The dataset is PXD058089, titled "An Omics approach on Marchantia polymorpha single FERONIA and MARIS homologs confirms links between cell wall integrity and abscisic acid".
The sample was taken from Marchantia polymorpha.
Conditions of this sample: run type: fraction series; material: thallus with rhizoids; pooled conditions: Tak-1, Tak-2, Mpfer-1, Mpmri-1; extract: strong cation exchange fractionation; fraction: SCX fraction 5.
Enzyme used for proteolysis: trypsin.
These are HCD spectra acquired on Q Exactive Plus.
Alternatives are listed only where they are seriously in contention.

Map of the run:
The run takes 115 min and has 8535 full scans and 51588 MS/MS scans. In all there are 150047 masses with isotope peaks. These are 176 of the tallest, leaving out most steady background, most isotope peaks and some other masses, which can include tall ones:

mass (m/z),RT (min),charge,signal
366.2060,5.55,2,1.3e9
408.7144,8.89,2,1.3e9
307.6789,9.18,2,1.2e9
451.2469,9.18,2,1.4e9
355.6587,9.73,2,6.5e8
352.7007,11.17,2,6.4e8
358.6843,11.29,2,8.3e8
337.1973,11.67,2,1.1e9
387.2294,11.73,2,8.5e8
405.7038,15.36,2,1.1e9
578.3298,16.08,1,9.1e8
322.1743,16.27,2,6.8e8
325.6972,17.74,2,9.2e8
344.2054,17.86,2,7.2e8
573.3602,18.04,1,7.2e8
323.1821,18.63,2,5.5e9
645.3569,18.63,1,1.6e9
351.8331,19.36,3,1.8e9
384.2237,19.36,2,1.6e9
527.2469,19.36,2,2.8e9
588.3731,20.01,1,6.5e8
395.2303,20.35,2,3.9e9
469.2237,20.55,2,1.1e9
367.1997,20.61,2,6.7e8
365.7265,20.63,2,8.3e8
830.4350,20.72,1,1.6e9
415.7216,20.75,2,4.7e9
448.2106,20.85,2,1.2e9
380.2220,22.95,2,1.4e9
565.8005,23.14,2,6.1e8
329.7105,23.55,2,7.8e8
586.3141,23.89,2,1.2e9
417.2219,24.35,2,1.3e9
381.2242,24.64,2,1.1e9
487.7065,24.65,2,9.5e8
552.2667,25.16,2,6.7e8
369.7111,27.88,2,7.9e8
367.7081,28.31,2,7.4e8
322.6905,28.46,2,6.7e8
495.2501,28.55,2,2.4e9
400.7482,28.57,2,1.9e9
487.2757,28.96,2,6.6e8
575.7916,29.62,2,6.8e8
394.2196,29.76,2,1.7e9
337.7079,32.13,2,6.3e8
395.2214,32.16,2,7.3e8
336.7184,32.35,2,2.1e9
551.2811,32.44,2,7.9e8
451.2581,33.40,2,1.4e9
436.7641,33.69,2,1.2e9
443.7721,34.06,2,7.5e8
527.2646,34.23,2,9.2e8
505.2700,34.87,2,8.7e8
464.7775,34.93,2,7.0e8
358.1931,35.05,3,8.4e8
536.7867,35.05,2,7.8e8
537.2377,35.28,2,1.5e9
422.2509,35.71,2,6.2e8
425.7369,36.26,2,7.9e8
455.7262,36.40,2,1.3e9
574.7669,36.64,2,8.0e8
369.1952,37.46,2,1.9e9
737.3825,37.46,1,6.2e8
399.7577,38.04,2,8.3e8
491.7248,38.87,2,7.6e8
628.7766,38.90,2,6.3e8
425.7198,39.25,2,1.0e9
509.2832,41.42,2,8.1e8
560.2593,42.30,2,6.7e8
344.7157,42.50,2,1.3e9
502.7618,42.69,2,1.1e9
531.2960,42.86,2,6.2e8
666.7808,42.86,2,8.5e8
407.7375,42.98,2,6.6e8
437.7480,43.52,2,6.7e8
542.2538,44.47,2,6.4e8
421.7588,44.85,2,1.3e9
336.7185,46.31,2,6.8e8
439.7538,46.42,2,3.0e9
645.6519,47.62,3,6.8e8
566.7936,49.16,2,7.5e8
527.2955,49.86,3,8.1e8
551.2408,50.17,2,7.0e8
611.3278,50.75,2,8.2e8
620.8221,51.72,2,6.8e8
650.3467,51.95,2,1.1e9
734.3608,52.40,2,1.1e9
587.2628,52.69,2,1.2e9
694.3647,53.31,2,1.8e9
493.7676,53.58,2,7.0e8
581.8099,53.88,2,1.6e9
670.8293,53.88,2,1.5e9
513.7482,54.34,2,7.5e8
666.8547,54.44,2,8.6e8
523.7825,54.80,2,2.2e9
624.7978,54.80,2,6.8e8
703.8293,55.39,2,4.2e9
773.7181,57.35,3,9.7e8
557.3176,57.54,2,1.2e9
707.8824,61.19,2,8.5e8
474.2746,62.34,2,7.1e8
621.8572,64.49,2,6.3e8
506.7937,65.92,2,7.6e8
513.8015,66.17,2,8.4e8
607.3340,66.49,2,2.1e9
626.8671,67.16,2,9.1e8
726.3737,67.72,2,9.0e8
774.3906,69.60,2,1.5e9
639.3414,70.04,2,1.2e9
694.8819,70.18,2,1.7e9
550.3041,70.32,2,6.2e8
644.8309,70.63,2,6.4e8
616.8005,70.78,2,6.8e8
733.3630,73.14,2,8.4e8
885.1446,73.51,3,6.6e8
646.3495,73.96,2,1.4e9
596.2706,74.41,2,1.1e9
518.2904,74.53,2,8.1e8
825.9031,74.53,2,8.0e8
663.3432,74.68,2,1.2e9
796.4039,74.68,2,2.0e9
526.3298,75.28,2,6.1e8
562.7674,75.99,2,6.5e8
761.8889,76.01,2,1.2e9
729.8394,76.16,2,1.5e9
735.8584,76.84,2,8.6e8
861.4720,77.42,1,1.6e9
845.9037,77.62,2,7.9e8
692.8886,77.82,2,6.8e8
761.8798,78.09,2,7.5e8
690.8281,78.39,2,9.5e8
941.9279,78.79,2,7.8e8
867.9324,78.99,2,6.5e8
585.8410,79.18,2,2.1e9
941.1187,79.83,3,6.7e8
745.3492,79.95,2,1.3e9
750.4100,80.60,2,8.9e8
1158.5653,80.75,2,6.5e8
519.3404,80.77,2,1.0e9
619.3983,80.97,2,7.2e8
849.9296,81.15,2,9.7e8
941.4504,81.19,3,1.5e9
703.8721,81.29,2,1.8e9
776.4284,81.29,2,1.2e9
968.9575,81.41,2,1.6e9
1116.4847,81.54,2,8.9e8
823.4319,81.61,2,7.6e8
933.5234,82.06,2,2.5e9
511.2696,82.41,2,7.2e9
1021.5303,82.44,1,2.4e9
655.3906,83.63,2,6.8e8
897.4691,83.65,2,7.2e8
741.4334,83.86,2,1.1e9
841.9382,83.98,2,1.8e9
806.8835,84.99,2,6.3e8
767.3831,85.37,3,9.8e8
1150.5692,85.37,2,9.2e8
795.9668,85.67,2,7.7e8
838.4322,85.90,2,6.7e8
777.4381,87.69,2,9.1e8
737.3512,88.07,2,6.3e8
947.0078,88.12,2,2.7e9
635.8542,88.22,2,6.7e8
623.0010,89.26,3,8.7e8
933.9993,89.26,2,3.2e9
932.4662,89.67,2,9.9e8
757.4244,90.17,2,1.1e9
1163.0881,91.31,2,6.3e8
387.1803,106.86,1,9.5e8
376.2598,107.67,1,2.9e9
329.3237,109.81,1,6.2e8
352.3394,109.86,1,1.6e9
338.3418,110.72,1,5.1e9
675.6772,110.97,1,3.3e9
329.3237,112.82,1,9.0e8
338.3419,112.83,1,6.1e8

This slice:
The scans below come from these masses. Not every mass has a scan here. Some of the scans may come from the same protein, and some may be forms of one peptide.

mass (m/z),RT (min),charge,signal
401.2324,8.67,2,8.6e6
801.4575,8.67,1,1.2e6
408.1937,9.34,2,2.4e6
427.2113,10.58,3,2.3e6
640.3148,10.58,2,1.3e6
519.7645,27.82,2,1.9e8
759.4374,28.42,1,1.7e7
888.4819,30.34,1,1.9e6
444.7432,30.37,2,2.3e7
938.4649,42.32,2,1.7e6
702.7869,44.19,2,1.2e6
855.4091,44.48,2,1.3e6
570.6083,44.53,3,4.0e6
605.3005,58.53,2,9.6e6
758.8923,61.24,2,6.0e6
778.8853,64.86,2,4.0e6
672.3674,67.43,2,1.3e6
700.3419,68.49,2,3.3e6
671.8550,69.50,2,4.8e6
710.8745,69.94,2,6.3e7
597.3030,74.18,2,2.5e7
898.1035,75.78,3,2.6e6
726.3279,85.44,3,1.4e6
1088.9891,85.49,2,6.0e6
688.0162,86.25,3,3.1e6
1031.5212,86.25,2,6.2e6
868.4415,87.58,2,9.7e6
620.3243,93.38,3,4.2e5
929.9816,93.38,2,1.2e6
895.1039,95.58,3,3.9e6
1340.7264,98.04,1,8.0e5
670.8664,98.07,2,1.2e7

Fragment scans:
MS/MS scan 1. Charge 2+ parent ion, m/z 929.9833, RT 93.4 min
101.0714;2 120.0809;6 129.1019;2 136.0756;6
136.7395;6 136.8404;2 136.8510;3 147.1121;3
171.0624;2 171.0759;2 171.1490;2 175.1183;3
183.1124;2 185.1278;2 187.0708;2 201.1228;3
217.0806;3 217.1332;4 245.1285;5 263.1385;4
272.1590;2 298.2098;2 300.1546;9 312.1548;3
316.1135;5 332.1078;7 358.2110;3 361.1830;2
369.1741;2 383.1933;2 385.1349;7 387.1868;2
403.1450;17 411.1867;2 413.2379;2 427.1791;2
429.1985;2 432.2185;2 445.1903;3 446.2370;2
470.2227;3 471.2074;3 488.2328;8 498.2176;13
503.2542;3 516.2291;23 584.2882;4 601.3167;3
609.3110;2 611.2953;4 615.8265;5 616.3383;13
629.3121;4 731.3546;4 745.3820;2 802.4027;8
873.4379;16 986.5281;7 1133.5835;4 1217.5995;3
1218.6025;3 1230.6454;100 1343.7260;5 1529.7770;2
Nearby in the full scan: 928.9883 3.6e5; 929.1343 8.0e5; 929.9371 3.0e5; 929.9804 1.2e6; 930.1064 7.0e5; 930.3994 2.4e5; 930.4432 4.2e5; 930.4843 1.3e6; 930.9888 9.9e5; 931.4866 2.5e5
Ion assignments:
175.1183	y1
361.1830	y3
432.2185	y4
503.2542	y5
616.3383	y6
802.4027	y8
1133.5835	y11
1230.6454	y12
615.8265	y12++
1343.7260	y13
1529.7770	y15
201.1228	b2
445.1903	b4
516.2291	b5
629.3121	b6
873.4379	b8
183.1124	b2-H2O
312.1548	b3-H2O
427.1791	b4-H2O
498.2176	b5-H2O
611.2953	b6-H2O
488.2328	a5
601.3167	a6
185.1278	internal-AL
187.0708	internal-DA
217.0806	internal-SE
217.1332	internal-PF-CO
245.1285	internal-PF
300.1546	internal-DAL
316.1135	internal-EDA
332.1078	internal-SED
358.2110	internal-LPF
403.1450	internal-SEDA
429.1985	internal-EDAL
120.0809	immonium F
Peptide: ISEDALPFLAADLAAGER
Match confidence: confident, 99%
Source protein: SLH domain-containing protein (AXG93_942s1050, A0A176WDL6)

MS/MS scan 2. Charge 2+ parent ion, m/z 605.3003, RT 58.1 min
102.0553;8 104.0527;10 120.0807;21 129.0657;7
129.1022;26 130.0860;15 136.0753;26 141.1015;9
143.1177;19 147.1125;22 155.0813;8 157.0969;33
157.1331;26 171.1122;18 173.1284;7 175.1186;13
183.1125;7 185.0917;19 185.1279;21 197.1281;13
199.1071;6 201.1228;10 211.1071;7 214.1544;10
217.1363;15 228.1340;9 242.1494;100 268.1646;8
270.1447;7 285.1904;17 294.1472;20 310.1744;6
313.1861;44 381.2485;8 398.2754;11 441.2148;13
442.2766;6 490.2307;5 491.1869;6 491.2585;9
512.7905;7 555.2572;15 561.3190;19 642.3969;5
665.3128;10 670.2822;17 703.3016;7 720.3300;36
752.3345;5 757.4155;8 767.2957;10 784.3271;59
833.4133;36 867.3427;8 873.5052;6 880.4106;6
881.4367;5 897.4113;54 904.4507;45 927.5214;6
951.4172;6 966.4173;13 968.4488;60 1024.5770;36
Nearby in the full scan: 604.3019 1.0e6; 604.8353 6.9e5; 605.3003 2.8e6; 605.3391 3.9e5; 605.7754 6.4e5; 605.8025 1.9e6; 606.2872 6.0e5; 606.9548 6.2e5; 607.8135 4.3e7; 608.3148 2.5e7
Ion assignments:
147.1125	y1
294.1472	y2
441.2148	y3
555.2572	y4
670.2822	y5
784.3271	y6
897.4113	y7
968.4488	y8
129.0657	b2
242.1494	b3
313.1861	b4
129.1022	y1-H2O
130.0860	y1-NH3
491.2585	y4-CH4SO
720.3300	y6-CH4SO
767.2957	y6-NH3
833.4133	y7-CH4SO
904.4507	y8-CH4SO
951.4172	y8-NH3
214.1544	a3
285.1904	a4
143.1177	internal-GI-CO
157.1331	internal-IA-CO
171.1122	internal-GI
185.1279	internal-IA
228.1340	internal-LN
491.1869	internal-NDNF
104.0527	immonium M
120.0807	immonium F
Peptide: AGIALNDNFM(ox)K
Match confidence: confident, 99%
Source protein: Glyceraldehyde-3-phosphate dehydrogenase (AXG93_2557s1040, A0A176WTL8)
Looks chimeric with: SPPGIDTVPAVR (2+, m/z 604.83): y1 175.1186, b2 185.0917, y4 442.2766, y7 757.4155, y9 927.5214, y10 1024.5770

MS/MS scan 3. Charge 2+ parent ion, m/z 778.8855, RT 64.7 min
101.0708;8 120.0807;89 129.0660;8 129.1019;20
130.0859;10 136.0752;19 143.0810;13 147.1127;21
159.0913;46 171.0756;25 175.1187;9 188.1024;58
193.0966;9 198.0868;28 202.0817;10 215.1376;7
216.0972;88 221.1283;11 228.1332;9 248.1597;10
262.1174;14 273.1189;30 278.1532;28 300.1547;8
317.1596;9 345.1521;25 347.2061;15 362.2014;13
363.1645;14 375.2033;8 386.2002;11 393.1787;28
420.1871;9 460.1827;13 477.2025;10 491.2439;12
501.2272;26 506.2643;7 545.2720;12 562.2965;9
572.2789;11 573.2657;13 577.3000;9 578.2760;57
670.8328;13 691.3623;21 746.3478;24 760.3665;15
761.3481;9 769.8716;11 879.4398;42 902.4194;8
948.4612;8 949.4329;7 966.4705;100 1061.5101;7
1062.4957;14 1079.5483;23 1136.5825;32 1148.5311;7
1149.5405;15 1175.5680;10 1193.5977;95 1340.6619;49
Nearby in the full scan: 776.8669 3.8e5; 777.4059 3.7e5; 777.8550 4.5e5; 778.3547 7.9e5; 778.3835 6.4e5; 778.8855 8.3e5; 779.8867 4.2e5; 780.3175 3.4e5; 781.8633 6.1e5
Ion assignments:
147.1127	y1
248.1597	y2
362.2014	y3
491.2439	y4
578.2760	y5
691.3623	y6
879.4398	y8
966.4705	y9
1079.5483	y10
1136.5825	y11
1193.5977	y12
1340.6619	y13
670.8328	y13++
216.0972	b2
363.1645	b3
420.1871	b4
477.2025	b5
129.1019	y1-H2O
130.0859	y1-NH3
948.4612	y9-H2O
949.4329	y9-NH3
198.0868	b2-H2O
345.1521	b3-H2O
460.1827	b5-NH3
572.2789	b6-H2O
573.2657	b6-NH3
760.3665	b8-H2O
761.3481	b8-NH3
188.1024	a2
769.8716	precursor-NH3++
228.1332	internal-GGL
262.1174	internal-FGG
375.2033	internal-FGGL
120.0807	immonium F
Peptide: NTFGGLSTSISENTK picked at isotope +1
Match confidence: confident, 99%
Source protein: SLH domain-containing protein (AXG93_942s1050, A0A176WDL6)

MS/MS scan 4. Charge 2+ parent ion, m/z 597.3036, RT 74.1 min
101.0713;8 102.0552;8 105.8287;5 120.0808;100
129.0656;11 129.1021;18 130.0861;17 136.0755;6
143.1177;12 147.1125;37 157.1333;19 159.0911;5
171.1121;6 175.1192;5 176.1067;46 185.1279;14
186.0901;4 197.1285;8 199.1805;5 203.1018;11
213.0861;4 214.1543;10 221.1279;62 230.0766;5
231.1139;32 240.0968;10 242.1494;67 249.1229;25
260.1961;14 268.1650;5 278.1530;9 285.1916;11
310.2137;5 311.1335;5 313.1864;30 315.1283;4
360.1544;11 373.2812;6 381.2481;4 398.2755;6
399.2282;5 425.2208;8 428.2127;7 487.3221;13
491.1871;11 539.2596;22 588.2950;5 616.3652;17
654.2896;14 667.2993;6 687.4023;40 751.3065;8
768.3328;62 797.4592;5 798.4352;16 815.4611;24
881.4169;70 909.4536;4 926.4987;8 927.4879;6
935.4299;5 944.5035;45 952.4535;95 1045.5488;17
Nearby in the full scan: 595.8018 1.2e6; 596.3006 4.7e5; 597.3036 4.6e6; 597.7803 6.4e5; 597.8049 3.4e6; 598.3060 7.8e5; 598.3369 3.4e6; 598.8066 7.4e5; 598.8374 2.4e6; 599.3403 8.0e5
Against scan 2, the neutral mass is about 15.99 Da lighter. The peaks in common include scan 2's b2, b3, b4 and y1. Shifted by that mass: scan 2's y2 to 278.1530, y3 to 425.2208, y4 to 539.2596, y5 to 654.2896, y6 to 768.3328.
Ion assignments:
147.1125	y1
278.1530	y2
425.2208	y3
539.2596	y4
654.2896	y5
768.3328	y6
881.4169	y7
952.4535	y8
129.0656	b2
242.1494	b3
313.1864	b4
129.1021	y1-H2O
130.0861	y1-NH3
751.3065	y6-NH3
935.4299	y8-NH3
101.0713	a2
214.1543	a3
285.1916	a4
588.2950	precursor-H2O++
143.1177	internal-GI-CO
157.1333	internal-IA-CO
171.1121	internal-GI
185.1279	internal-IA
230.0766	internal-ND
491.1871	internal-NDNF
120.0808	immonium F
Peptide: AGIALNDNFMK
Match confidence: confident, 99%
Source protein: Glyceraldehyde-3-phosphate dehydrogenase (AXG93_2557s1040, A0A176WTL8)

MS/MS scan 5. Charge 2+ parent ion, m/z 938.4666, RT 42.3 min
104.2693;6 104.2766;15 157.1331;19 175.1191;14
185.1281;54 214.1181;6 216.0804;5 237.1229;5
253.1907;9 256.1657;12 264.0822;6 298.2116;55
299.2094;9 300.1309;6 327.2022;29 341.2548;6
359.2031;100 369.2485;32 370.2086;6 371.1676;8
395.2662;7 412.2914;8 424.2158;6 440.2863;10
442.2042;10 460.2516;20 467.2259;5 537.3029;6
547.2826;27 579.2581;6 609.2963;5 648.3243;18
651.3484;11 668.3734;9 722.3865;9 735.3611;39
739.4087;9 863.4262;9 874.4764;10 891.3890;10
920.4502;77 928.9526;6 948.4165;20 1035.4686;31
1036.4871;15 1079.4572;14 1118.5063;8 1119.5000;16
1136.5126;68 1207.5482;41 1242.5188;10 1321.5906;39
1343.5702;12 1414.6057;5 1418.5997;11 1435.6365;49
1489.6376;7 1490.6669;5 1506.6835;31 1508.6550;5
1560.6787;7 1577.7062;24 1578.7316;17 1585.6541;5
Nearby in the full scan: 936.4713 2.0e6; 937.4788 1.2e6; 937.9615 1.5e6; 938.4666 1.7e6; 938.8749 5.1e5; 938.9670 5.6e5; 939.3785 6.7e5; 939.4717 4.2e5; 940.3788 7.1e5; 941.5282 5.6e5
Ion assignments:
175.1191	y1
359.2031	y3
460.2516	y4
547.2826	y5
648.3243	y6
735.3611	y7
863.4262	y8
920.4502	y9
1035.4686	y10
1136.5126	y11
1207.5482	y12
1321.5906	y13
1435.6365	y14
1506.6835	y15
1577.7062	y16
185.1281	b2
298.2116	b3
369.2485	b4
440.2863	b5
668.3734	b7
739.4087	b8
1118.5063	y11-H2O
1119.5000	y11-NH3
1418.5997	y14-NH3
1489.6376	y15-NH3
1560.6787	y16-NH3
537.3029	b6-NH3
651.3484	b7-NH3
722.3865	b8-NH3
157.1331	a2
341.2548	a4
412.2914	a5
928.9526	precursor-H2O++
256.1657	internal-IAA
300.1309	internal-ANN
370.2086	internal-IAAN
371.1676	internal-AANN
Peptide: ALIAANNATDGQSTSTPSR picked at isotope +1
Match confidence: confident, 99%
Source protein: VLRF1 domain-containing protein (AXG93_2210s1030, A0A176VWN2)

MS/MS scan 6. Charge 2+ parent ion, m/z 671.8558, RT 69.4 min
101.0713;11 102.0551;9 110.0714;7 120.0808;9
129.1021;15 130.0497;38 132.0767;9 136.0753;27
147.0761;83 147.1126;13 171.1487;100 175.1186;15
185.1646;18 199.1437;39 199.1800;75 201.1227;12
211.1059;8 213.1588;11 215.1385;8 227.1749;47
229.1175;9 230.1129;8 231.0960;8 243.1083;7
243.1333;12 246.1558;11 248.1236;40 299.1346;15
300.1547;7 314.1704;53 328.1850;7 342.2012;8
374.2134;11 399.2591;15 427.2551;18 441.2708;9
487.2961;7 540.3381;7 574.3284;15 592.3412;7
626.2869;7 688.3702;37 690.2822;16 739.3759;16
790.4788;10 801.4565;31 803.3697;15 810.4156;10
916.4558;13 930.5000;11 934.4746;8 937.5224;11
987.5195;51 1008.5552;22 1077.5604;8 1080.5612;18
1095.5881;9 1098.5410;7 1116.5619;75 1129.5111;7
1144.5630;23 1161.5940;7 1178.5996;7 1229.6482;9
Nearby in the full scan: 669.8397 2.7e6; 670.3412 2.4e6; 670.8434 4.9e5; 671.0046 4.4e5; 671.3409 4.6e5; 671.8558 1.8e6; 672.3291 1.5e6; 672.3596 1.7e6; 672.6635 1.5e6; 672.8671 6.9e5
Ion assignments:
147.0761	y1
248.1236	y2
690.2822	y6
803.3697	y7
916.4558	y8
1144.5630	y10
199.1437	b2
314.1704	b3
427.2551	b4
540.3381	b5
790.4788	b7
937.5224	b8
1008.5552	b9
1095.5881	b10
130.0497	y1-NH3
230.1129	y2-H2O
231.0960	y2-NH3
626.2869	y6-CH4SO
739.3759	y7-CH4SO
1080.5612	y10-CH4SO
171.1487	a2
399.2591	a4
199.1800	internal-LI-CO
201.1227	internal-DL-CO
227.1749	internal-LI
229.1175	internal-DL
328.1850	internal-VDL
342.2012	internal-DLI
441.2708	internal-VDLI
101.0713	immonium Q
110.0714	immonium H
Peptide: VVDLILHM(ox)ASTQ
Match confidence: confident, 99%
Source protein: Glyceraldehyde-3-phosphate dehydrogenase (AXG93_2557s1040, A0A176WTL8)

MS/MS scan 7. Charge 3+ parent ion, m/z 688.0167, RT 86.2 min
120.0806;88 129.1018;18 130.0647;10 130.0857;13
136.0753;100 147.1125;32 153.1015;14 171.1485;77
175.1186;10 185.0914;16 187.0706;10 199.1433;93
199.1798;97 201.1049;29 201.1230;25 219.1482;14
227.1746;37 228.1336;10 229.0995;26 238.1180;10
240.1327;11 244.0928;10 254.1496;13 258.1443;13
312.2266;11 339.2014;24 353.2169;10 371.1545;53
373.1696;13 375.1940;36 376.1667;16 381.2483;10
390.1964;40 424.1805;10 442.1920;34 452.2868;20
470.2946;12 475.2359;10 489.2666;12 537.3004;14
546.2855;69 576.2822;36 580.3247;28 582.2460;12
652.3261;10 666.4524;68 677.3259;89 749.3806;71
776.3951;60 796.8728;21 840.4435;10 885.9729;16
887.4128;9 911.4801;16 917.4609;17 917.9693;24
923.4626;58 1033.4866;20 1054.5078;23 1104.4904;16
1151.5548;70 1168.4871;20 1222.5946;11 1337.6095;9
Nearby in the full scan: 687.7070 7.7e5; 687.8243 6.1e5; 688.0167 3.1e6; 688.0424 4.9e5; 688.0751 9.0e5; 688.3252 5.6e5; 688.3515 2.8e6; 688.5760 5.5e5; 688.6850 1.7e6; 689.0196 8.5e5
Ion assignments:
147.1125	y1
390.1964	y3
489.2666	y4
546.2855	y5
677.3259	y6
776.3951	y7
923.4626	y8
1054.5078	y9
1151.5548	y10
576.2822	y10++
1222.5946	y11
1337.6095	y12
796.8728	y15++
199.1433	b2
312.2266	b3
470.2946	b5
840.4435	b9
911.4801	b10
129.1018	y1-H2O
130.0857	y1-NH3
258.1443	y2-H2O
373.1696	y3-NH3
381.2483	b4-H2O
452.2868	b5-H2O
171.1485	a2
185.0914	internal-PS
187.0706	internal-AD
201.1049	internal-PM-CO
201.1230	internal-IS
229.0995	internal-PM
244.0928	internal-NE
371.1545	internal-PSAD
376.1667	internal-PMF
442.1920	internal-PSADA
475.2359	internal-PMFV
120.0806	immonium F
Peptide: VVISAPSADAPMFVMGVNEK
Match confidence: confident, 99%
Source protein: Glyceraldehyde-3-phosphate dehydrogenase (AXG93_2557s1040, A0A176WTL8)

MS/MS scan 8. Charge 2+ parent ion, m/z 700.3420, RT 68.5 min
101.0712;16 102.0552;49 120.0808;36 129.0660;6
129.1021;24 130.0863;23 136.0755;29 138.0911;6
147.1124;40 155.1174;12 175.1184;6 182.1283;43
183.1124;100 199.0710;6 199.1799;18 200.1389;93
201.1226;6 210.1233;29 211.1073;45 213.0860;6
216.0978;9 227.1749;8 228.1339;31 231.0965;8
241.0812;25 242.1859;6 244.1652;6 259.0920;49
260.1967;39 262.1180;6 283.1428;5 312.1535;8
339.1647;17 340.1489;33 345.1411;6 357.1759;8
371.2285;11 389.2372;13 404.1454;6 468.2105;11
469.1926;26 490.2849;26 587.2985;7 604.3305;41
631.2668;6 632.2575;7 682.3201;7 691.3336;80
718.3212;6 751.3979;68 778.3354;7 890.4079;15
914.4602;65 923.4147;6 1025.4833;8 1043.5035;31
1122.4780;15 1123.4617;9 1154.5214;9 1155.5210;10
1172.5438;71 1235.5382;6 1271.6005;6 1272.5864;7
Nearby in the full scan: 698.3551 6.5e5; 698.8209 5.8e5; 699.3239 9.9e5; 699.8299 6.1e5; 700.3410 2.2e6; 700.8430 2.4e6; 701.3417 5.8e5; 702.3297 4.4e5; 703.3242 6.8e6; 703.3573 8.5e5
Ion assignments:
147.1124	y1
260.1967	y2
389.2372	y3
490.2849	y4
604.3305	y5
751.3979	y6
914.4602	y7
1043.5035	y8
1172.5438	y9
228.1339	b2
357.1759	b3
129.1021	y1-H2O
130.0863	y1-NH3
242.1859	y2-H2O
371.2285	y3-H2O
587.2985	y5-NH3
1025.4833	y8-H2O
1155.5210	y9-NH3
210.1233	b2-H2O
211.1073	b2-NH3
339.1647	b3-H2O
340.1489	b3-NH3
468.2105	b4-H2O
469.1926	b4-NH3
631.2668	b5-H2O
632.2575	b5-NH3
778.3354	b6-H2O
1122.4780	b9-H2O
1123.4617	b9-NH3
101.0712	a1
200.1389	a2
691.3336	precursor-H2O++
213.0860	internal-TE-H2O
216.0978	internal-NT
231.0965	internal-TE
241.0812	internal-EE-H2O
259.0920	internal-EE
262.1180	internal-FN
345.1411	internal-NTE
102.0552	immonium E
120.0808	immonium F
136.0755	immonium Y
Peptide: QVEEYFNTELK
Match confidence: confident, 99%
Source protein: SLH domain-containing protein (AXG93_942s1050, A0A176WDL6)

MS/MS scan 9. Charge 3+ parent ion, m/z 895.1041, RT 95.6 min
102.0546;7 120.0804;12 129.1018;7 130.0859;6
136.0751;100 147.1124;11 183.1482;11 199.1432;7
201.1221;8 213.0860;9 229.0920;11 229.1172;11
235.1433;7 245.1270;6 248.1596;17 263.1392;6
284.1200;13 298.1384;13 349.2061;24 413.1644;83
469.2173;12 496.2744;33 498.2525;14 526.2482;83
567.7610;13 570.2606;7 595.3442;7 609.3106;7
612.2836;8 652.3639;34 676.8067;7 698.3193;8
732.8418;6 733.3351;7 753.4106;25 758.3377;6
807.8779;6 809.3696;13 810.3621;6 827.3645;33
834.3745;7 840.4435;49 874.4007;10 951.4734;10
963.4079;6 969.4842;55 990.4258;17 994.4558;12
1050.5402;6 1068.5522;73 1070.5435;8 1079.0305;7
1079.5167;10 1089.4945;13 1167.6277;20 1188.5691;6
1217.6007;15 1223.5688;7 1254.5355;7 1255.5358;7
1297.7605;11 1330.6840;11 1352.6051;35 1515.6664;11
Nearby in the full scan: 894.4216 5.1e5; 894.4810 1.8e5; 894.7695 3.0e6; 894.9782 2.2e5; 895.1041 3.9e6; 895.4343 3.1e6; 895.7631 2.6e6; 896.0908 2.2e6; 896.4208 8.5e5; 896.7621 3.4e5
Ion assignments:
147.1124	y1
248.1596	y2
349.2061	y3
496.2744	y4
595.3442	y5
652.3639	y6
753.4106	y7
840.4435	y8
969.4842	y9
1068.5522	y10
1167.6277	y11
1330.6840	y12
1079.0305	y20++
213.0860	b2
284.1200	b3
413.1644	b4
526.2482	b5
994.4558	b9
1223.5688	b12
1352.6051	b13
1515.6664	b14
129.1018	y1-H2O
130.0859	y1-NH3
951.4734	y9-H2O
1050.5402	y10-H2O
498.2525	a5
199.1432	internal-VV
201.1221	internal-VE-CO
229.1172	internal-VE
235.1433	internal-YV-CO
263.1392	internal-YV
298.1384	internal-PAE
469.2173	internal-PWGQ
570.2606	internal-PWGQT
102.0546	immonium E
120.0804	immonium F
136.0751	immonium Y
Peptide: DPAEIPWGQTGAEYVVESTGVFTTK picked at isotope +1
Match confidence: confident, 98%
Source protein: Glyceraldehyde-3-phosphate dehydrogenase (AXG93_2557s1040, A0A176WTL8)

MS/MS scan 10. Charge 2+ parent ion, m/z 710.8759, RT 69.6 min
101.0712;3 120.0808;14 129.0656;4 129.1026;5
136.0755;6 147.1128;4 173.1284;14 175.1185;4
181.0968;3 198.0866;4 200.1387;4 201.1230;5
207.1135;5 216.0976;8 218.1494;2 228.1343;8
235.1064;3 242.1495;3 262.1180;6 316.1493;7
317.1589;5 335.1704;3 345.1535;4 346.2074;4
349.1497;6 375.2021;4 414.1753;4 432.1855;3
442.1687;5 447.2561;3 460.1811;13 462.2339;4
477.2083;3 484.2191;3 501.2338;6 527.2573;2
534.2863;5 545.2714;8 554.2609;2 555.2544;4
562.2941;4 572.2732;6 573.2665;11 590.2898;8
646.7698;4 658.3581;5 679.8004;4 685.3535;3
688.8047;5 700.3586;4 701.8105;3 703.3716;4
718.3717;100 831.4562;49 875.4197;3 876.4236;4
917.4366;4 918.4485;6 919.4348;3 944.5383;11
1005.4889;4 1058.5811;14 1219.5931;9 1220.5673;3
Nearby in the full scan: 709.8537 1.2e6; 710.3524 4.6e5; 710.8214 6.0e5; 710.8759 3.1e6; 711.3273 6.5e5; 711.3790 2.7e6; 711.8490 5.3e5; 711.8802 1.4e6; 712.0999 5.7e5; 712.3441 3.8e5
Ion assignments:
147.1128	y1
218.1494	y2
346.2074	y4
447.2561	y5
534.2863	y6
718.3717	y8
831.4562	y9
944.5383	y10
1058.5811	y11
129.0656	b2
216.0976	b3
477.2083	b5
590.2898	b6
703.3716	b7
129.1026	y1-H2O
200.1387	y2-H2O
201.1230	y2-NH3
700.3586	y8-H2O
198.0866	b3-H2O
345.1535	b4-H2O
460.1811	b5-NH3
573.2665	b6-NH3
101.0712	a2
562.2941	a6
207.1135	internal-SF-CO
228.1343	internal-NI
235.1064	internal-SF
262.1180	internal-FN
349.1497	internal-SFN
375.2021	internal-FNI
462.2339	internal-SFNI
120.0808	immonium F
Peptide: GASFNIIPSSTGAAK
Match confidence: confident, 99%
Source protein: Glyceraldehyde-3-phosphate dehydrogenase (AXG93_2557s1040, A0A176WTL8)

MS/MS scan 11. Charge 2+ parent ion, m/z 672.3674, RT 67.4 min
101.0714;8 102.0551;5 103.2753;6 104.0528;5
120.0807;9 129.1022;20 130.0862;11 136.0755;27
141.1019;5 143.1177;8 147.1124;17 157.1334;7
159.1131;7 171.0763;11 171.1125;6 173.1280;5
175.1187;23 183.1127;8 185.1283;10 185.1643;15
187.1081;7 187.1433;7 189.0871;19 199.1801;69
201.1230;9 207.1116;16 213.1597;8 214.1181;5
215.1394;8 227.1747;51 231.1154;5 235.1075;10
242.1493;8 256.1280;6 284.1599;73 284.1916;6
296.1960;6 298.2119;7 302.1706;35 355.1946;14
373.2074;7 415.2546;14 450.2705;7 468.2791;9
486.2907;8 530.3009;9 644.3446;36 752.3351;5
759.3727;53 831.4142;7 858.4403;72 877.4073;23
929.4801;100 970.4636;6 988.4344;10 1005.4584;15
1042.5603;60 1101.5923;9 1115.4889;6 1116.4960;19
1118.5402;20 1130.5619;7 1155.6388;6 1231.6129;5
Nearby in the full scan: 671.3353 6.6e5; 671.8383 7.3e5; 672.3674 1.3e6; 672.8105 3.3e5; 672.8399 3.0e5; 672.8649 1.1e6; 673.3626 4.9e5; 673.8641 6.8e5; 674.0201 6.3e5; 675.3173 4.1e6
Ion assignments:
175.1187	y1
530.3009	y5
644.3446	y6
759.3727	y7
858.4403	y8
929.4801	y9
1042.5603	y10
1155.6388	y11
189.0871	b2
302.1706	b3
415.2546	b4
486.2907	b5
171.0763	b2-H2O
284.1599	b3-H2O
468.2791	b5-H2O
143.1177	internal-AV-CO
157.1334	internal-LA-CO
171.1125	internal-AV
185.1283	internal-LA
187.1433	internal-TI-CO
199.1801	internal-IL-CO
215.1394	internal-TI
227.1747	internal-IL
298.2119	internal-ILA
Peptide: STILAVDNLNGAR
Match confidence: confident, 99%
Source protein: Uncharacterized protein (AXG93_209s1170, A0A176VHE1)

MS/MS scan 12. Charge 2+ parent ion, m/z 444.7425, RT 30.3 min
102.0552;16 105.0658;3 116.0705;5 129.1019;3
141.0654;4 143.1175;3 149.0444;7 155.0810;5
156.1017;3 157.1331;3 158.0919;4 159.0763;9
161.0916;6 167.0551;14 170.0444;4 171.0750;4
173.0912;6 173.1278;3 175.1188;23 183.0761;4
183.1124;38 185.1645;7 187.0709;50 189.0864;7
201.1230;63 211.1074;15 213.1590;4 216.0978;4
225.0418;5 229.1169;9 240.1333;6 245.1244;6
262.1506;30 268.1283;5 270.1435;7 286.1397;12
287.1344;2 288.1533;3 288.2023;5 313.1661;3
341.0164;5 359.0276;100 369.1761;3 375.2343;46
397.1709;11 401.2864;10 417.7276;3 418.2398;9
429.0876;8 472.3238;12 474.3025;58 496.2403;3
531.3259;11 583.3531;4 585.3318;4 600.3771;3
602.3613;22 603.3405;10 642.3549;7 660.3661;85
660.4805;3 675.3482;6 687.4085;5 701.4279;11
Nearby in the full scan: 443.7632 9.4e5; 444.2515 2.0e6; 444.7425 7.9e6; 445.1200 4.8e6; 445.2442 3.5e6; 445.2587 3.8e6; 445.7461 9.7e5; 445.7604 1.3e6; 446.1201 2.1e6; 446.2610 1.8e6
Ion assignments:
175.1188	y1
262.1506	y2
375.2343	y3
474.3025	y4
603.3405	y5
660.3661	y6
229.1169	b2
286.1397	b3
158.0919	y1-NH3
245.1244	y2-NH3
585.3318	y5-H2O
642.3549	y6-H2O
211.1074	b2-H2O
268.1283	b3-H2O
397.1709	b4-H2O
496.2403	b5-H2O
102.0552	a1
201.1230	a2
159.0763	internal-GE-CO
185.1645	internal-VI-CO
187.0709	internal-GE
213.1590	internal-VI
Peptide: EVGEVISR
Match confidence: confident, 99%
Source protein: C6H2-type domain-containing protein (AXG93_3017s1160, A0A176WJI3)

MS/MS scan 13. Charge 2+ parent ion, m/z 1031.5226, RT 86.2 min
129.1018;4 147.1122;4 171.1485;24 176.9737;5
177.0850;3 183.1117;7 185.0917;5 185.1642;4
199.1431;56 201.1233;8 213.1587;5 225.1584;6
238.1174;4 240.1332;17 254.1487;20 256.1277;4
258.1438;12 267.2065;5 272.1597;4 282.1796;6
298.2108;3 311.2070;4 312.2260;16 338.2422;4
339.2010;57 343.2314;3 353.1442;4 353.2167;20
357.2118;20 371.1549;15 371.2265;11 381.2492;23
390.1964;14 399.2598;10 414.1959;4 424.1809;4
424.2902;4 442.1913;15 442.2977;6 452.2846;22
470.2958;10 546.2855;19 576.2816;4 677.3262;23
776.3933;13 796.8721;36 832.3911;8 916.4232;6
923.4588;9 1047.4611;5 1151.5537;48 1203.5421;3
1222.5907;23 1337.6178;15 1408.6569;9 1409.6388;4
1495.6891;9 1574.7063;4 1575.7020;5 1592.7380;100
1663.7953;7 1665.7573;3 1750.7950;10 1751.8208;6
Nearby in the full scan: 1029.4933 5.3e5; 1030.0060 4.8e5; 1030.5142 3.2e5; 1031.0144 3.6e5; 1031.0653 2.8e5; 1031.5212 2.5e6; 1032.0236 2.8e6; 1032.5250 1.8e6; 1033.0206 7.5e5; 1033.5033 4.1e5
Same neutral mass as scan 7, in a different charge state and at about the same time. Recurring here: that scan's y6, y7, y8, y10, y10++, y11, y12 and y15++.
Ion assignments:
147.1122	y1
390.1964	y3
546.2855	y5
677.3262	y6
776.3933	y7
923.4588	y8
1151.5537	y10
576.2816	y10++
1222.5907	y11
1337.6178	y12
1408.6569	y13
1495.6891	y14
1592.7380	y15
796.8721	y15++
832.3911	y16++
1750.7950	y17
199.1431	b2
312.2260	b3
399.2598	b4
470.2958	b5
129.1018	y1-H2O
258.1438	y2-H2O
1575.7020	y15-NH3
381.2492	b4-H2O
452.2846	b5-H2O
171.1485	a2
442.2977	a5
183.1117	internal-IS-H2O
185.0917	internal-PS
185.1642	internal-VI-CO
201.1233	internal-IS
213.1587	internal-VI
238.1174	internal-SAP-H2O
254.1487	internal-ISA-H2O
256.1277	internal-SAP
272.1597	internal-ISA
371.1549	internal-PSAD
371.2265	internal-VISA
442.1913	internal-PSADA
Peptide: VVISAPSADAPMFVMGVNEK
Match confidence: confident, 99%
Source protein: Glyceraldehyde-3-phosphate dehydrogenase (AXG93_2557s1040, A0A176WTL8)

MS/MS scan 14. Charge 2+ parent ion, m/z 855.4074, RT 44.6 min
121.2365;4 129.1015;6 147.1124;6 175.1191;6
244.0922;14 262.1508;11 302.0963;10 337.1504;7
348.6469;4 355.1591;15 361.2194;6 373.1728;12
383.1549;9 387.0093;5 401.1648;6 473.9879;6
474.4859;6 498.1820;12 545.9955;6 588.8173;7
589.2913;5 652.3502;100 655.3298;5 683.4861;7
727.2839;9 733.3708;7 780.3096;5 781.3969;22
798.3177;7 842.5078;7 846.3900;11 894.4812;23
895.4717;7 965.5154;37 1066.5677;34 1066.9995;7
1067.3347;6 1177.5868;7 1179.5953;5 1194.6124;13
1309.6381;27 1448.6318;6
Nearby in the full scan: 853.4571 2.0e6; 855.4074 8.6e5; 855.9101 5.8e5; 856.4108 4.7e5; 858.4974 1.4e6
Ion assignments:
175.1191	y1
262.1508	y2
361.2194	y3
652.3502	y6
781.3969	y7
894.4812	y8
965.5154	y9
1066.5677	y10
1194.6124	y11
1309.6381	y12
655.3298	y12++
733.3708	y14++
302.0963	b3
401.1648	b4
1177.5868	y11-NH3
588.8173	y11-H2O++
589.2913	y11-NH3++
383.1549	b4-H2O
498.1820	b5-H2O
727.2839	b7-H2O
798.3177	b8-H2O
373.1728	a4
846.3900	precursor-H2O++
244.0922	internal-DQ
Peptide: EDGVDQTALEPGHVSR
Match confidence: confident, 99%
Source protein: SLH domain-containing protein (AXG93_942s1050, A0A176WDL6)

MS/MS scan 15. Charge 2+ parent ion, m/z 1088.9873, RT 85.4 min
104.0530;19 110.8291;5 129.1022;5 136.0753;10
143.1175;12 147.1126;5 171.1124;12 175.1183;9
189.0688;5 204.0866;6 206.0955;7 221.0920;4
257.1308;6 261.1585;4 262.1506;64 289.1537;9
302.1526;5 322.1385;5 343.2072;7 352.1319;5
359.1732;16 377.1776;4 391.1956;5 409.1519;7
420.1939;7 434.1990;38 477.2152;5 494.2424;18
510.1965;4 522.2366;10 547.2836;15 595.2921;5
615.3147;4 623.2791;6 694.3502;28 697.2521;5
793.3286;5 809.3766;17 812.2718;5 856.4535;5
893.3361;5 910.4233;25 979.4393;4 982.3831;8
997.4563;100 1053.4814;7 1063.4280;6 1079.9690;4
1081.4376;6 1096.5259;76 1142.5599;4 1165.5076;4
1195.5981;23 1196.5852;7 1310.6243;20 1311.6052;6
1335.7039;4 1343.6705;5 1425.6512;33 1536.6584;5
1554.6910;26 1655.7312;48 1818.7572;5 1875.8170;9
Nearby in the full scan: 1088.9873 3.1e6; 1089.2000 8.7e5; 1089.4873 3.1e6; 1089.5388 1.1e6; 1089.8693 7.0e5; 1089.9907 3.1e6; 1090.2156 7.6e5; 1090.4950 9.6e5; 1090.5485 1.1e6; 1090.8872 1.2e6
Ion assignments:
175.1183	y1
262.1506	y2
377.1776	y3
434.1990	y4
547.2836	y5
694.3502	y6
809.3766	y7
910.4233	y8
997.4563	y9
1096.5259	y10
1195.5981	y11
1310.6243	y12
1425.6512	y13
1554.6910	y14
1655.7312	y15
1875.8170	y17
171.1124	b2
302.1526	b3
359.1732	b4
522.2366	b5
623.2791	b6
982.3831	b9
1081.4376	b10
979.4393	y9-H2O
1063.4280	b10-H2O
143.1175	a2
494.2424	a5
595.2921	a6
189.0688	internal-MG
221.0920	internal-GY
261.1585	internal-FI
322.1385	internal-GYT
352.1319	internal-MGY
104.0530	immonium M
136.0753	immonium Y
Peptide: GIMGYTEDDVVSTDFIGDSR
Match confidence: confident, 99%
Source protein: Glyceraldehyde-3-phosphate dehydrogenase (AXG93_2557s1040, A0A176WTL8)

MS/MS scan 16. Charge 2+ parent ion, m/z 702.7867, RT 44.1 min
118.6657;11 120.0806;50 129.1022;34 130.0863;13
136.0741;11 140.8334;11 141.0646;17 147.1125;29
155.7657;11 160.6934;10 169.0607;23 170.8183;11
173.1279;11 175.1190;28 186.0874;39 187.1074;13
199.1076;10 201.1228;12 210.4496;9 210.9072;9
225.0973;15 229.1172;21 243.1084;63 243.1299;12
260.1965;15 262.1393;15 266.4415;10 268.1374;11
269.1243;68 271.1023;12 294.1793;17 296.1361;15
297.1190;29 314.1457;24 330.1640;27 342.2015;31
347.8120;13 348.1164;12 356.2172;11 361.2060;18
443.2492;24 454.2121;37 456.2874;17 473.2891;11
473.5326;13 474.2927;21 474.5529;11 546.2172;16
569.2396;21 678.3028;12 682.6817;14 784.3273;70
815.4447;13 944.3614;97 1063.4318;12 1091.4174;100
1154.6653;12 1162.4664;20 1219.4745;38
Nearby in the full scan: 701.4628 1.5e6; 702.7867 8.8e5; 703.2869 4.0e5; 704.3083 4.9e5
Ion assignments:
147.1125	y1
294.1793	y2
454.2121	y3
569.2396	y4
784.3273	y6
944.3614	y7
1091.4174	y8
546.2172	y8++
1162.4664	y9
1219.4745	y10
186.0874	b2
243.1084	b3
314.1457	b4
129.1022	y1-H2O
130.0863	y1-NH3
169.0607	b2-NH3
225.0973	b3-H2O
296.1361	b4-H2O
297.1190	b4-NH3
120.0806	immonium F
Peptide: ANGAFC(cam)SQDC(cam)FK
Match confidence: confident, 99%
Source protein: C6H2-type domain-containing protein (AXG93_3017s1160, A0A176WJI3)

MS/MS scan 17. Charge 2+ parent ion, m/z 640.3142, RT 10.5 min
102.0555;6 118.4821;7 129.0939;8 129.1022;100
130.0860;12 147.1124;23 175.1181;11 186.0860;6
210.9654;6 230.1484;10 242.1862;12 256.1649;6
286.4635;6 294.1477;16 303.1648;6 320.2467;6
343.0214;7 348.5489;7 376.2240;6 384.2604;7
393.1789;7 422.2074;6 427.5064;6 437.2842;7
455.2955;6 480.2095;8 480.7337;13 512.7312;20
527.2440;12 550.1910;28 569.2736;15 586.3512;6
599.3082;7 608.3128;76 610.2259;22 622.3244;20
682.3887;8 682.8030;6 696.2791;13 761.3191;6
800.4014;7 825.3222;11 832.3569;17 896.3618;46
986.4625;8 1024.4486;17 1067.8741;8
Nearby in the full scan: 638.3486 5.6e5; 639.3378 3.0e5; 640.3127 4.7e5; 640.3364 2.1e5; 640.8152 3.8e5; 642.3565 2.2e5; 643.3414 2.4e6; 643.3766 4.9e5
Ion assignments:
147.1124	y1
294.1477	y2
480.2095	y4
696.2791	y6
825.3222	y7
896.3618	y8
1024.4486	y9
512.7312	y9++
569.2736	y10++
256.1649	b3
384.2604	b4
455.2955	b5
800.4014	b8
986.4625	b10
129.1022	y1-H2O
130.0860	y1-NH3
230.1484	y2-CH4SO
480.7337	y9-CH4SO++
437.2842	b5-H2O
608.3128	precursor-CH4SO++
102.0555	immonium E
Peptide: AAIKAESEGEM(ox)K
Match confidence: confident, 99%
Source protein: Glyceraldehyde-3-phosphate dehydrogenase (AXG93_2557s1040, A0A176WTL8)

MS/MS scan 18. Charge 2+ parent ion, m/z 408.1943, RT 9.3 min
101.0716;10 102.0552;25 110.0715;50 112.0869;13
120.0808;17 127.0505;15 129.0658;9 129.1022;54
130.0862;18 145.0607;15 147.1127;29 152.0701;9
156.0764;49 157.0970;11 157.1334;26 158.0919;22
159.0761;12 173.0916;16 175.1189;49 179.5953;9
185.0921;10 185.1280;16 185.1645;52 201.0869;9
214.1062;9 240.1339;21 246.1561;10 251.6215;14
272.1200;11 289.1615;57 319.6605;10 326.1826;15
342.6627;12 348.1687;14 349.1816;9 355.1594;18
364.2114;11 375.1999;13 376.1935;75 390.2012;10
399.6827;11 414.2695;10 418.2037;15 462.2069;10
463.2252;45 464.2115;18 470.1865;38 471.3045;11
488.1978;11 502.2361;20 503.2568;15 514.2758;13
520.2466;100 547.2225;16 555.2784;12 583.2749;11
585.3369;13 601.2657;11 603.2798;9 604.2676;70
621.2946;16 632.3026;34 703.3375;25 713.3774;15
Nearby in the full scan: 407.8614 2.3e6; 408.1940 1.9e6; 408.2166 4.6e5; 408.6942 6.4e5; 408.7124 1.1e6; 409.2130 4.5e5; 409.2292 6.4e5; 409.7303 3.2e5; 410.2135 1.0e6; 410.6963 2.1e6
Ion assignments: -
Peptide: unknown

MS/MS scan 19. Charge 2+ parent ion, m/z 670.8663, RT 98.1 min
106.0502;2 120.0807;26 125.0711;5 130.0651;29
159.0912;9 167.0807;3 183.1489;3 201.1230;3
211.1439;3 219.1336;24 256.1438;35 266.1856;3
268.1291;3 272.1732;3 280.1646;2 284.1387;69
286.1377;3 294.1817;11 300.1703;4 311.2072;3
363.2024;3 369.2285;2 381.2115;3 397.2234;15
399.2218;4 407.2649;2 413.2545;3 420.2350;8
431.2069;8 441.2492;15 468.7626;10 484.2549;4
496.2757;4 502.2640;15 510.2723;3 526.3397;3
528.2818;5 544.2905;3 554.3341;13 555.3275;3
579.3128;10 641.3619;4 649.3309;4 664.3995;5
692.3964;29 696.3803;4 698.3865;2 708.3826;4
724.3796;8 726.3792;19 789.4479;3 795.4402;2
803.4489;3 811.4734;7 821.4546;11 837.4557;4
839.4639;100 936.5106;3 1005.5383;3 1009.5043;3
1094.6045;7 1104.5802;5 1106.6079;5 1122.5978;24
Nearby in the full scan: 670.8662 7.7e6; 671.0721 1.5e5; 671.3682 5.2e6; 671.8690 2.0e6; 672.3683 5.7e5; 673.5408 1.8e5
Ion assignments:
106.0502	y1
219.1336	y2
502.2640	y4
649.3309	y5
211.1439	b2
399.2218	b4
496.2757	b5
692.3964	b7
839.4639	b8
936.5106	b9
1122.5978	b10
201.1230	y2-H2O
484.2549	y4-H2O
294.1817	b3-H2O
381.2115	b4-H2O
821.4546	b8-H2O
1104.5802	b10-H2O
183.1489	a2
664.3995	a7
811.4734	a8
1094.6045	a10
256.1438	internal-PW-CO
268.1291	internal-PTS-H2O
272.1732	internal-WL-CO
284.1387	internal-PW
286.1377	internal-PTS
300.1703	internal-WL
397.2234	internal-PWL
431.2069	internal-FPW
441.2492	internal-PPVF
544.2905	internal-FPWL
579.3128	internal-PTSPPV
724.3796	internal-PPVFPW
120.0807	immonium F
159.0912	immonium W
Peptide: IPTSPPVFPWLS
Match confidence: confident, 99%
Source protein: C6H2-type domain-containing protein (AXG93_3017s1160, A0A176WJI3)

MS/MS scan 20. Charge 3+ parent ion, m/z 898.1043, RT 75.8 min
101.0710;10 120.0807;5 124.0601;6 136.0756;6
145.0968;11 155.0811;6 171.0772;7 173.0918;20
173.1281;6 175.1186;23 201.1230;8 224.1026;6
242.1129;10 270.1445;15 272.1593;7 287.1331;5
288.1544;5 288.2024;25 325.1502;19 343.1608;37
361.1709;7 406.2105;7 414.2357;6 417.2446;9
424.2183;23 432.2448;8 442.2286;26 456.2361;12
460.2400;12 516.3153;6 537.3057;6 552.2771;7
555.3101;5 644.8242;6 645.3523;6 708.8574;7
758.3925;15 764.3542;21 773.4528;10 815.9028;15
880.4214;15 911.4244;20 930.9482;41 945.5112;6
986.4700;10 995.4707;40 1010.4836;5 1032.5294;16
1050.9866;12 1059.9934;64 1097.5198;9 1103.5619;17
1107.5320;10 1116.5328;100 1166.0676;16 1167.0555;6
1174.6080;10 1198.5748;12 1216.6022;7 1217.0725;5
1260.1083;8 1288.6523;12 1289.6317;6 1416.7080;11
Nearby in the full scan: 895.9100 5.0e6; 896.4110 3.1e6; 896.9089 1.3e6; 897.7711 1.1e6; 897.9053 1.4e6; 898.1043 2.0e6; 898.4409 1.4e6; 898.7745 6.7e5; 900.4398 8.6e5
Ion assignments:
175.1186	y1
288.2024	y2
417.2446	y3
516.3153	y4
645.3523	y5
773.4528	y6
1032.5294	y9
1103.5619	y10
1174.6080	y11
1288.6523	y12
644.8242	y12++
1416.7080	y13
708.8574	y13++
758.3925	y14++
815.9028	y15++
880.4214	y16++
930.9482	y17++
995.4707	y18++
1059.9934	y19++
1116.5328	y20++
1166.0676	y21++
1216.6022	y22++
1260.1083	y23++
173.0918	b2
361.1709	b4
460.2400	b5
986.4700	y18-H2O++
1050.9866	y19-H2O++
1107.5320	y20-H2O++
155.0811	b2-H2O
242.1129	b3-H2O
343.1608	b4-H2O
442.2286	b5-H2O
555.3101	b6-H2O
145.0968	a2
432.2448	a5
173.1281	internal-TV-CO
201.1230	internal-TV
270.1445	internal-STV-H2O
287.1331	internal-AASG
288.1544	internal-STV
101.0710	immonium Q
Peptide: ATSTVLEETEDVQNAASGDKEVEIR picked at isotope +1
Match confidence: confident, 99%
Source protein: SLH domain-containing protein (AXG93_942s1050, A0A176WDL6)

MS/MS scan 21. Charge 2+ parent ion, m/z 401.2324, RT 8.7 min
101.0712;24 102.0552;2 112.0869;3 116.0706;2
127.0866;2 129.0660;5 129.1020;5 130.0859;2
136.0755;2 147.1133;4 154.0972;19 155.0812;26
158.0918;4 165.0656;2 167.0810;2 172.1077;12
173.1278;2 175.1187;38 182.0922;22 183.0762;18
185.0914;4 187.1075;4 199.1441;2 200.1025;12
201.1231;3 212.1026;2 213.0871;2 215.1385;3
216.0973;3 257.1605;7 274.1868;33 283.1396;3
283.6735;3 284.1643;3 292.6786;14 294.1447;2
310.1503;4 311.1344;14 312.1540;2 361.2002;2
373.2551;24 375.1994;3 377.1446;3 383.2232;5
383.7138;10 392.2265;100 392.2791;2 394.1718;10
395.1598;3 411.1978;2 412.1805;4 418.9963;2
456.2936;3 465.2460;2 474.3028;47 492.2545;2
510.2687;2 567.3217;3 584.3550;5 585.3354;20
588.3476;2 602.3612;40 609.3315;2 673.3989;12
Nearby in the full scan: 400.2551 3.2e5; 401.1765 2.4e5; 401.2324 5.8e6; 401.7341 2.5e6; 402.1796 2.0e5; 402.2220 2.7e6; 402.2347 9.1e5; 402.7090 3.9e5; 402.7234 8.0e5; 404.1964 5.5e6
Ion assignments:
175.1187	y1
274.1868	y2
373.2551	y3
474.3028	y4
602.3612	y5
673.3989	y6
200.1025	b2
158.0918	y1-NH3
257.1605	y2-NH3
456.2936	y4-H2O
584.3550	y5-H2O
585.3354	y5-NH3
292.6786	y5-H2O++
182.0922	b2-H2O
183.0762	b2-NH3
310.1503	b3-H2O
311.1344	b3-NH3
411.1978	b4-H2O
412.1805	b4-NH3
510.2687	b5-H2O
609.3315	b6-H2O
101.0712	a1
172.1077	a2
392.2265	precursor-H2O++
173.1278	internal-TV-CO
199.1441	internal-VV
201.1231	internal-TV
112.0869	immonium R-NH3
Peptide: QAQTVVR
Match confidence: confident, 99%
Source protein: SLH domain-containing protein (AXG93_942s1050, A0A176WDL6)

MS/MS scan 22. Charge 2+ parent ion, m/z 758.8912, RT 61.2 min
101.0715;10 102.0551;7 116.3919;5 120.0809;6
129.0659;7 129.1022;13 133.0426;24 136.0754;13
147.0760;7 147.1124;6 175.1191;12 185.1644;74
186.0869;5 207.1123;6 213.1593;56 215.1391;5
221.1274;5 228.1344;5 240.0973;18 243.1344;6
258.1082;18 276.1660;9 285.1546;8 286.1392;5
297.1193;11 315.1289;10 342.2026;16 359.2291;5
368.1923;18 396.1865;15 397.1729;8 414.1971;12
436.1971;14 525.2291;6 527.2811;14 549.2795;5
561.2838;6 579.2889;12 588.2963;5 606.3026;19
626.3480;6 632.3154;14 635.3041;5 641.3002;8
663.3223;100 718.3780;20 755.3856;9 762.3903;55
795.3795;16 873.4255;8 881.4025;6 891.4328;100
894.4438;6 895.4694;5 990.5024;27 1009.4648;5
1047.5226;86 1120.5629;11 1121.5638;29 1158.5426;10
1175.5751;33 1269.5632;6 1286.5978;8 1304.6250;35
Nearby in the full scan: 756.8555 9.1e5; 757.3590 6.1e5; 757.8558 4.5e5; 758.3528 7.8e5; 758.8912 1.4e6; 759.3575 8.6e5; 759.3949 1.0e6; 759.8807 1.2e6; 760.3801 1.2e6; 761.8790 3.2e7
Ion assignments:
175.1191	y1
276.1660	y2
436.1971	y3
549.2795	y4
606.3026	y5
663.3223	y6
762.3903	y7
891.4328	y8
990.5024	y9
1047.5226	y10
1175.5751	y11
588.2963	y11++
1304.6250	y12
213.1593	b2
342.2026	b3
527.2811	b5
626.3480	b6
755.3856	b7
873.4255	y8-H2O
579.2889	y11-H2O++
185.1644	a2
186.0869	internal-QG
215.1391	internal-IE-CO
228.1344	internal-GGL
240.0973	internal-EQ-H2O
243.1344	internal-IE
258.1082	internal-EQ
285.1546	internal-QGV
286.1392	internal-GVE
297.1193	internal-EQG-H2O
315.1289	internal-EQG
414.1971	internal-EQGV
101.0715	immonium Q
102.0551	immonium E
133.0426	immonium C(cam)
Peptide: VIEQGVEVGGLC(cam)TR
Match confidence: confident, 99%
Source protein: SLH domain-containing protein (AXG93_942s1050, A0A176WDL6)

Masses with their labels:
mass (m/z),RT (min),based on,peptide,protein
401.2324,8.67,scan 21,QAQTVVR,SLH domain-containing protein (A0A176WDL6)
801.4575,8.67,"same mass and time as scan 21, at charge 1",QAQTVVR,SLH domain-containing protein (A0A176WDL6)
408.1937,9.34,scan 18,no label,-
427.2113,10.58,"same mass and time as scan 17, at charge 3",AAIKAESEGEM(ox)K,Glyceraldehyde-3-phosphate dehydrogenase (A0A176WTL8)
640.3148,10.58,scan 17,AAIKAESEGEM(ox)K,Glyceraldehyde-3-phosphate dehydrogenase (A0A176WTL8)
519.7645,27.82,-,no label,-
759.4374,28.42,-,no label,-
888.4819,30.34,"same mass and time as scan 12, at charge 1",EVGEVISR,C6H2-type domain-containing protein (A0A176WJI3)
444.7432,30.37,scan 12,EVGEVISR,C6H2-type domain-containing protein (A0A176WJI3)
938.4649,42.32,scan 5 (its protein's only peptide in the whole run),ALIAANNATDGQSTSTPSR picked at isotope +1,VLRF1 domain-containing protein (A0A176VWN2) (rests on one peptide)
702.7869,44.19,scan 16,ANGAFC(cam)SQDC(cam)FK,C6H2-type domain-containing protein (A0A176WJI3)
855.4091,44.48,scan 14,EDGVDQTALEPGHVSR,SLH domain-containing protein (A0A176WDL6)
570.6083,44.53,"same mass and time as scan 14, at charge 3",EDGVDQTALEPGHVSR,SLH domain-containing protein (A0A176WDL6)
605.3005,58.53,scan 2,AGIALNDNFM(ox)K,Glyceraldehyde-3-phosphate dehydrogenase (A0A176WTL8)
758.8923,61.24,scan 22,VIEQGVEVGGLC(cam)TR,SLH domain-containing protein (A0A176WDL6)
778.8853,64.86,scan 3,NTFGGLSTSISENTK picked at isotope +1,SLH domain-containing protein (A0A176WDL6)
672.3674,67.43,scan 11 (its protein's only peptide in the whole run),STILAVDNLNGAR,Uncharacterized protein (A0A176VHE1) (rests on one peptide)
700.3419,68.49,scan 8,QVEEYFNTELK,SLH domain-containing protein (A0A176WDL6)
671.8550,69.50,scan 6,VVDLILHM(ox)ASTQ,Glyceraldehyde-3-phosphate dehydrogenase (A0A176WTL8)
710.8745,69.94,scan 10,GASFNIIPSSTGAAK,Glyceraldehyde-3-phosphate dehydrogenase (A0A176WTL8)
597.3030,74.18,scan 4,AGIALNDNFMK,Glyceraldehyde-3-phosphate dehydrogenase (A0A176WTL8)
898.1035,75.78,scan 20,ATSTVLEETEDVQNAASGDKEVEIR picked at isotope +1,SLH domain-containing protein (A0A176WDL6)
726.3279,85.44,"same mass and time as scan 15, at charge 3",GIMGYTEDDVVSTDFIGDSR,Glyceraldehyde-3-phosphate dehydrogenase (A0A176WTL8)
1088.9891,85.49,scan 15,GIMGYTEDDVVSTDFIGDSR,Glyceraldehyde-3-phosphate dehydrogenase (A0A176WTL8)
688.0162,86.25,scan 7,VVISAPSADAPMFVMGVNEK,Glyceraldehyde-3-phosphate dehydrogenase (A0A176WTL8)
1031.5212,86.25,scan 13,VVISAPSADAPMFVMGVNEK,Glyceraldehyde-3-phosphate dehydrogenase (A0A176WTL8)
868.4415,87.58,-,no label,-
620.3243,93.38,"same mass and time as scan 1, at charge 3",ISEDALPFLAADLAAGER,SLH domain-containing protein (A0A176WDL6)
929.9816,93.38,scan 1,ISEDALPFLAADLAAGER,SLH domain-containing protein (A0A176WDL6)
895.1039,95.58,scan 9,DPAEIPWGQTGAEYVVESTGVFTTK picked at isotope +1,Glyceraldehyde-3-phosphate dehydrogenase (A0A176WTL8)
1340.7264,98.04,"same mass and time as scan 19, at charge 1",IPTSPPVFPWLS,C6H2-type domain-containing protein (A0A176WJI3)
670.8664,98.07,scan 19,IPTSPPVFPWLS,C6H2-type domain-containing protein (A0A176WJI3)

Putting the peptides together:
- Scans 1, 3, 8, 14, 20, 21 and 22: 7 peptides of SLH domain-containing protein (AXG93_942s1050, A0A176WDL6). These scans cover residues 67-73, 242-266, 413-428, 491-504, 626-643, 710-720 and 964-978 of its 997 residues.
- Scans 2, 4, 6, 7, 9, 10, 13, 15 and 17: 7 peptides of Glyceraldehyde-3-phosphate dehydrogenase (AXG93_2557s1040, A0A176WTL8). These scans cover residues 94-118, 132-151, 214-228, 273-304, 312-322 and 337-348 of its 348 residues.
- Scans 12, 16 and 19: 3 peptides of C6H2-type domain-containing protein (AXG93_3017s1160, A0A176WJI3). These scans cover residues 55-66, 325-332 and 429-440 of its 440 residues.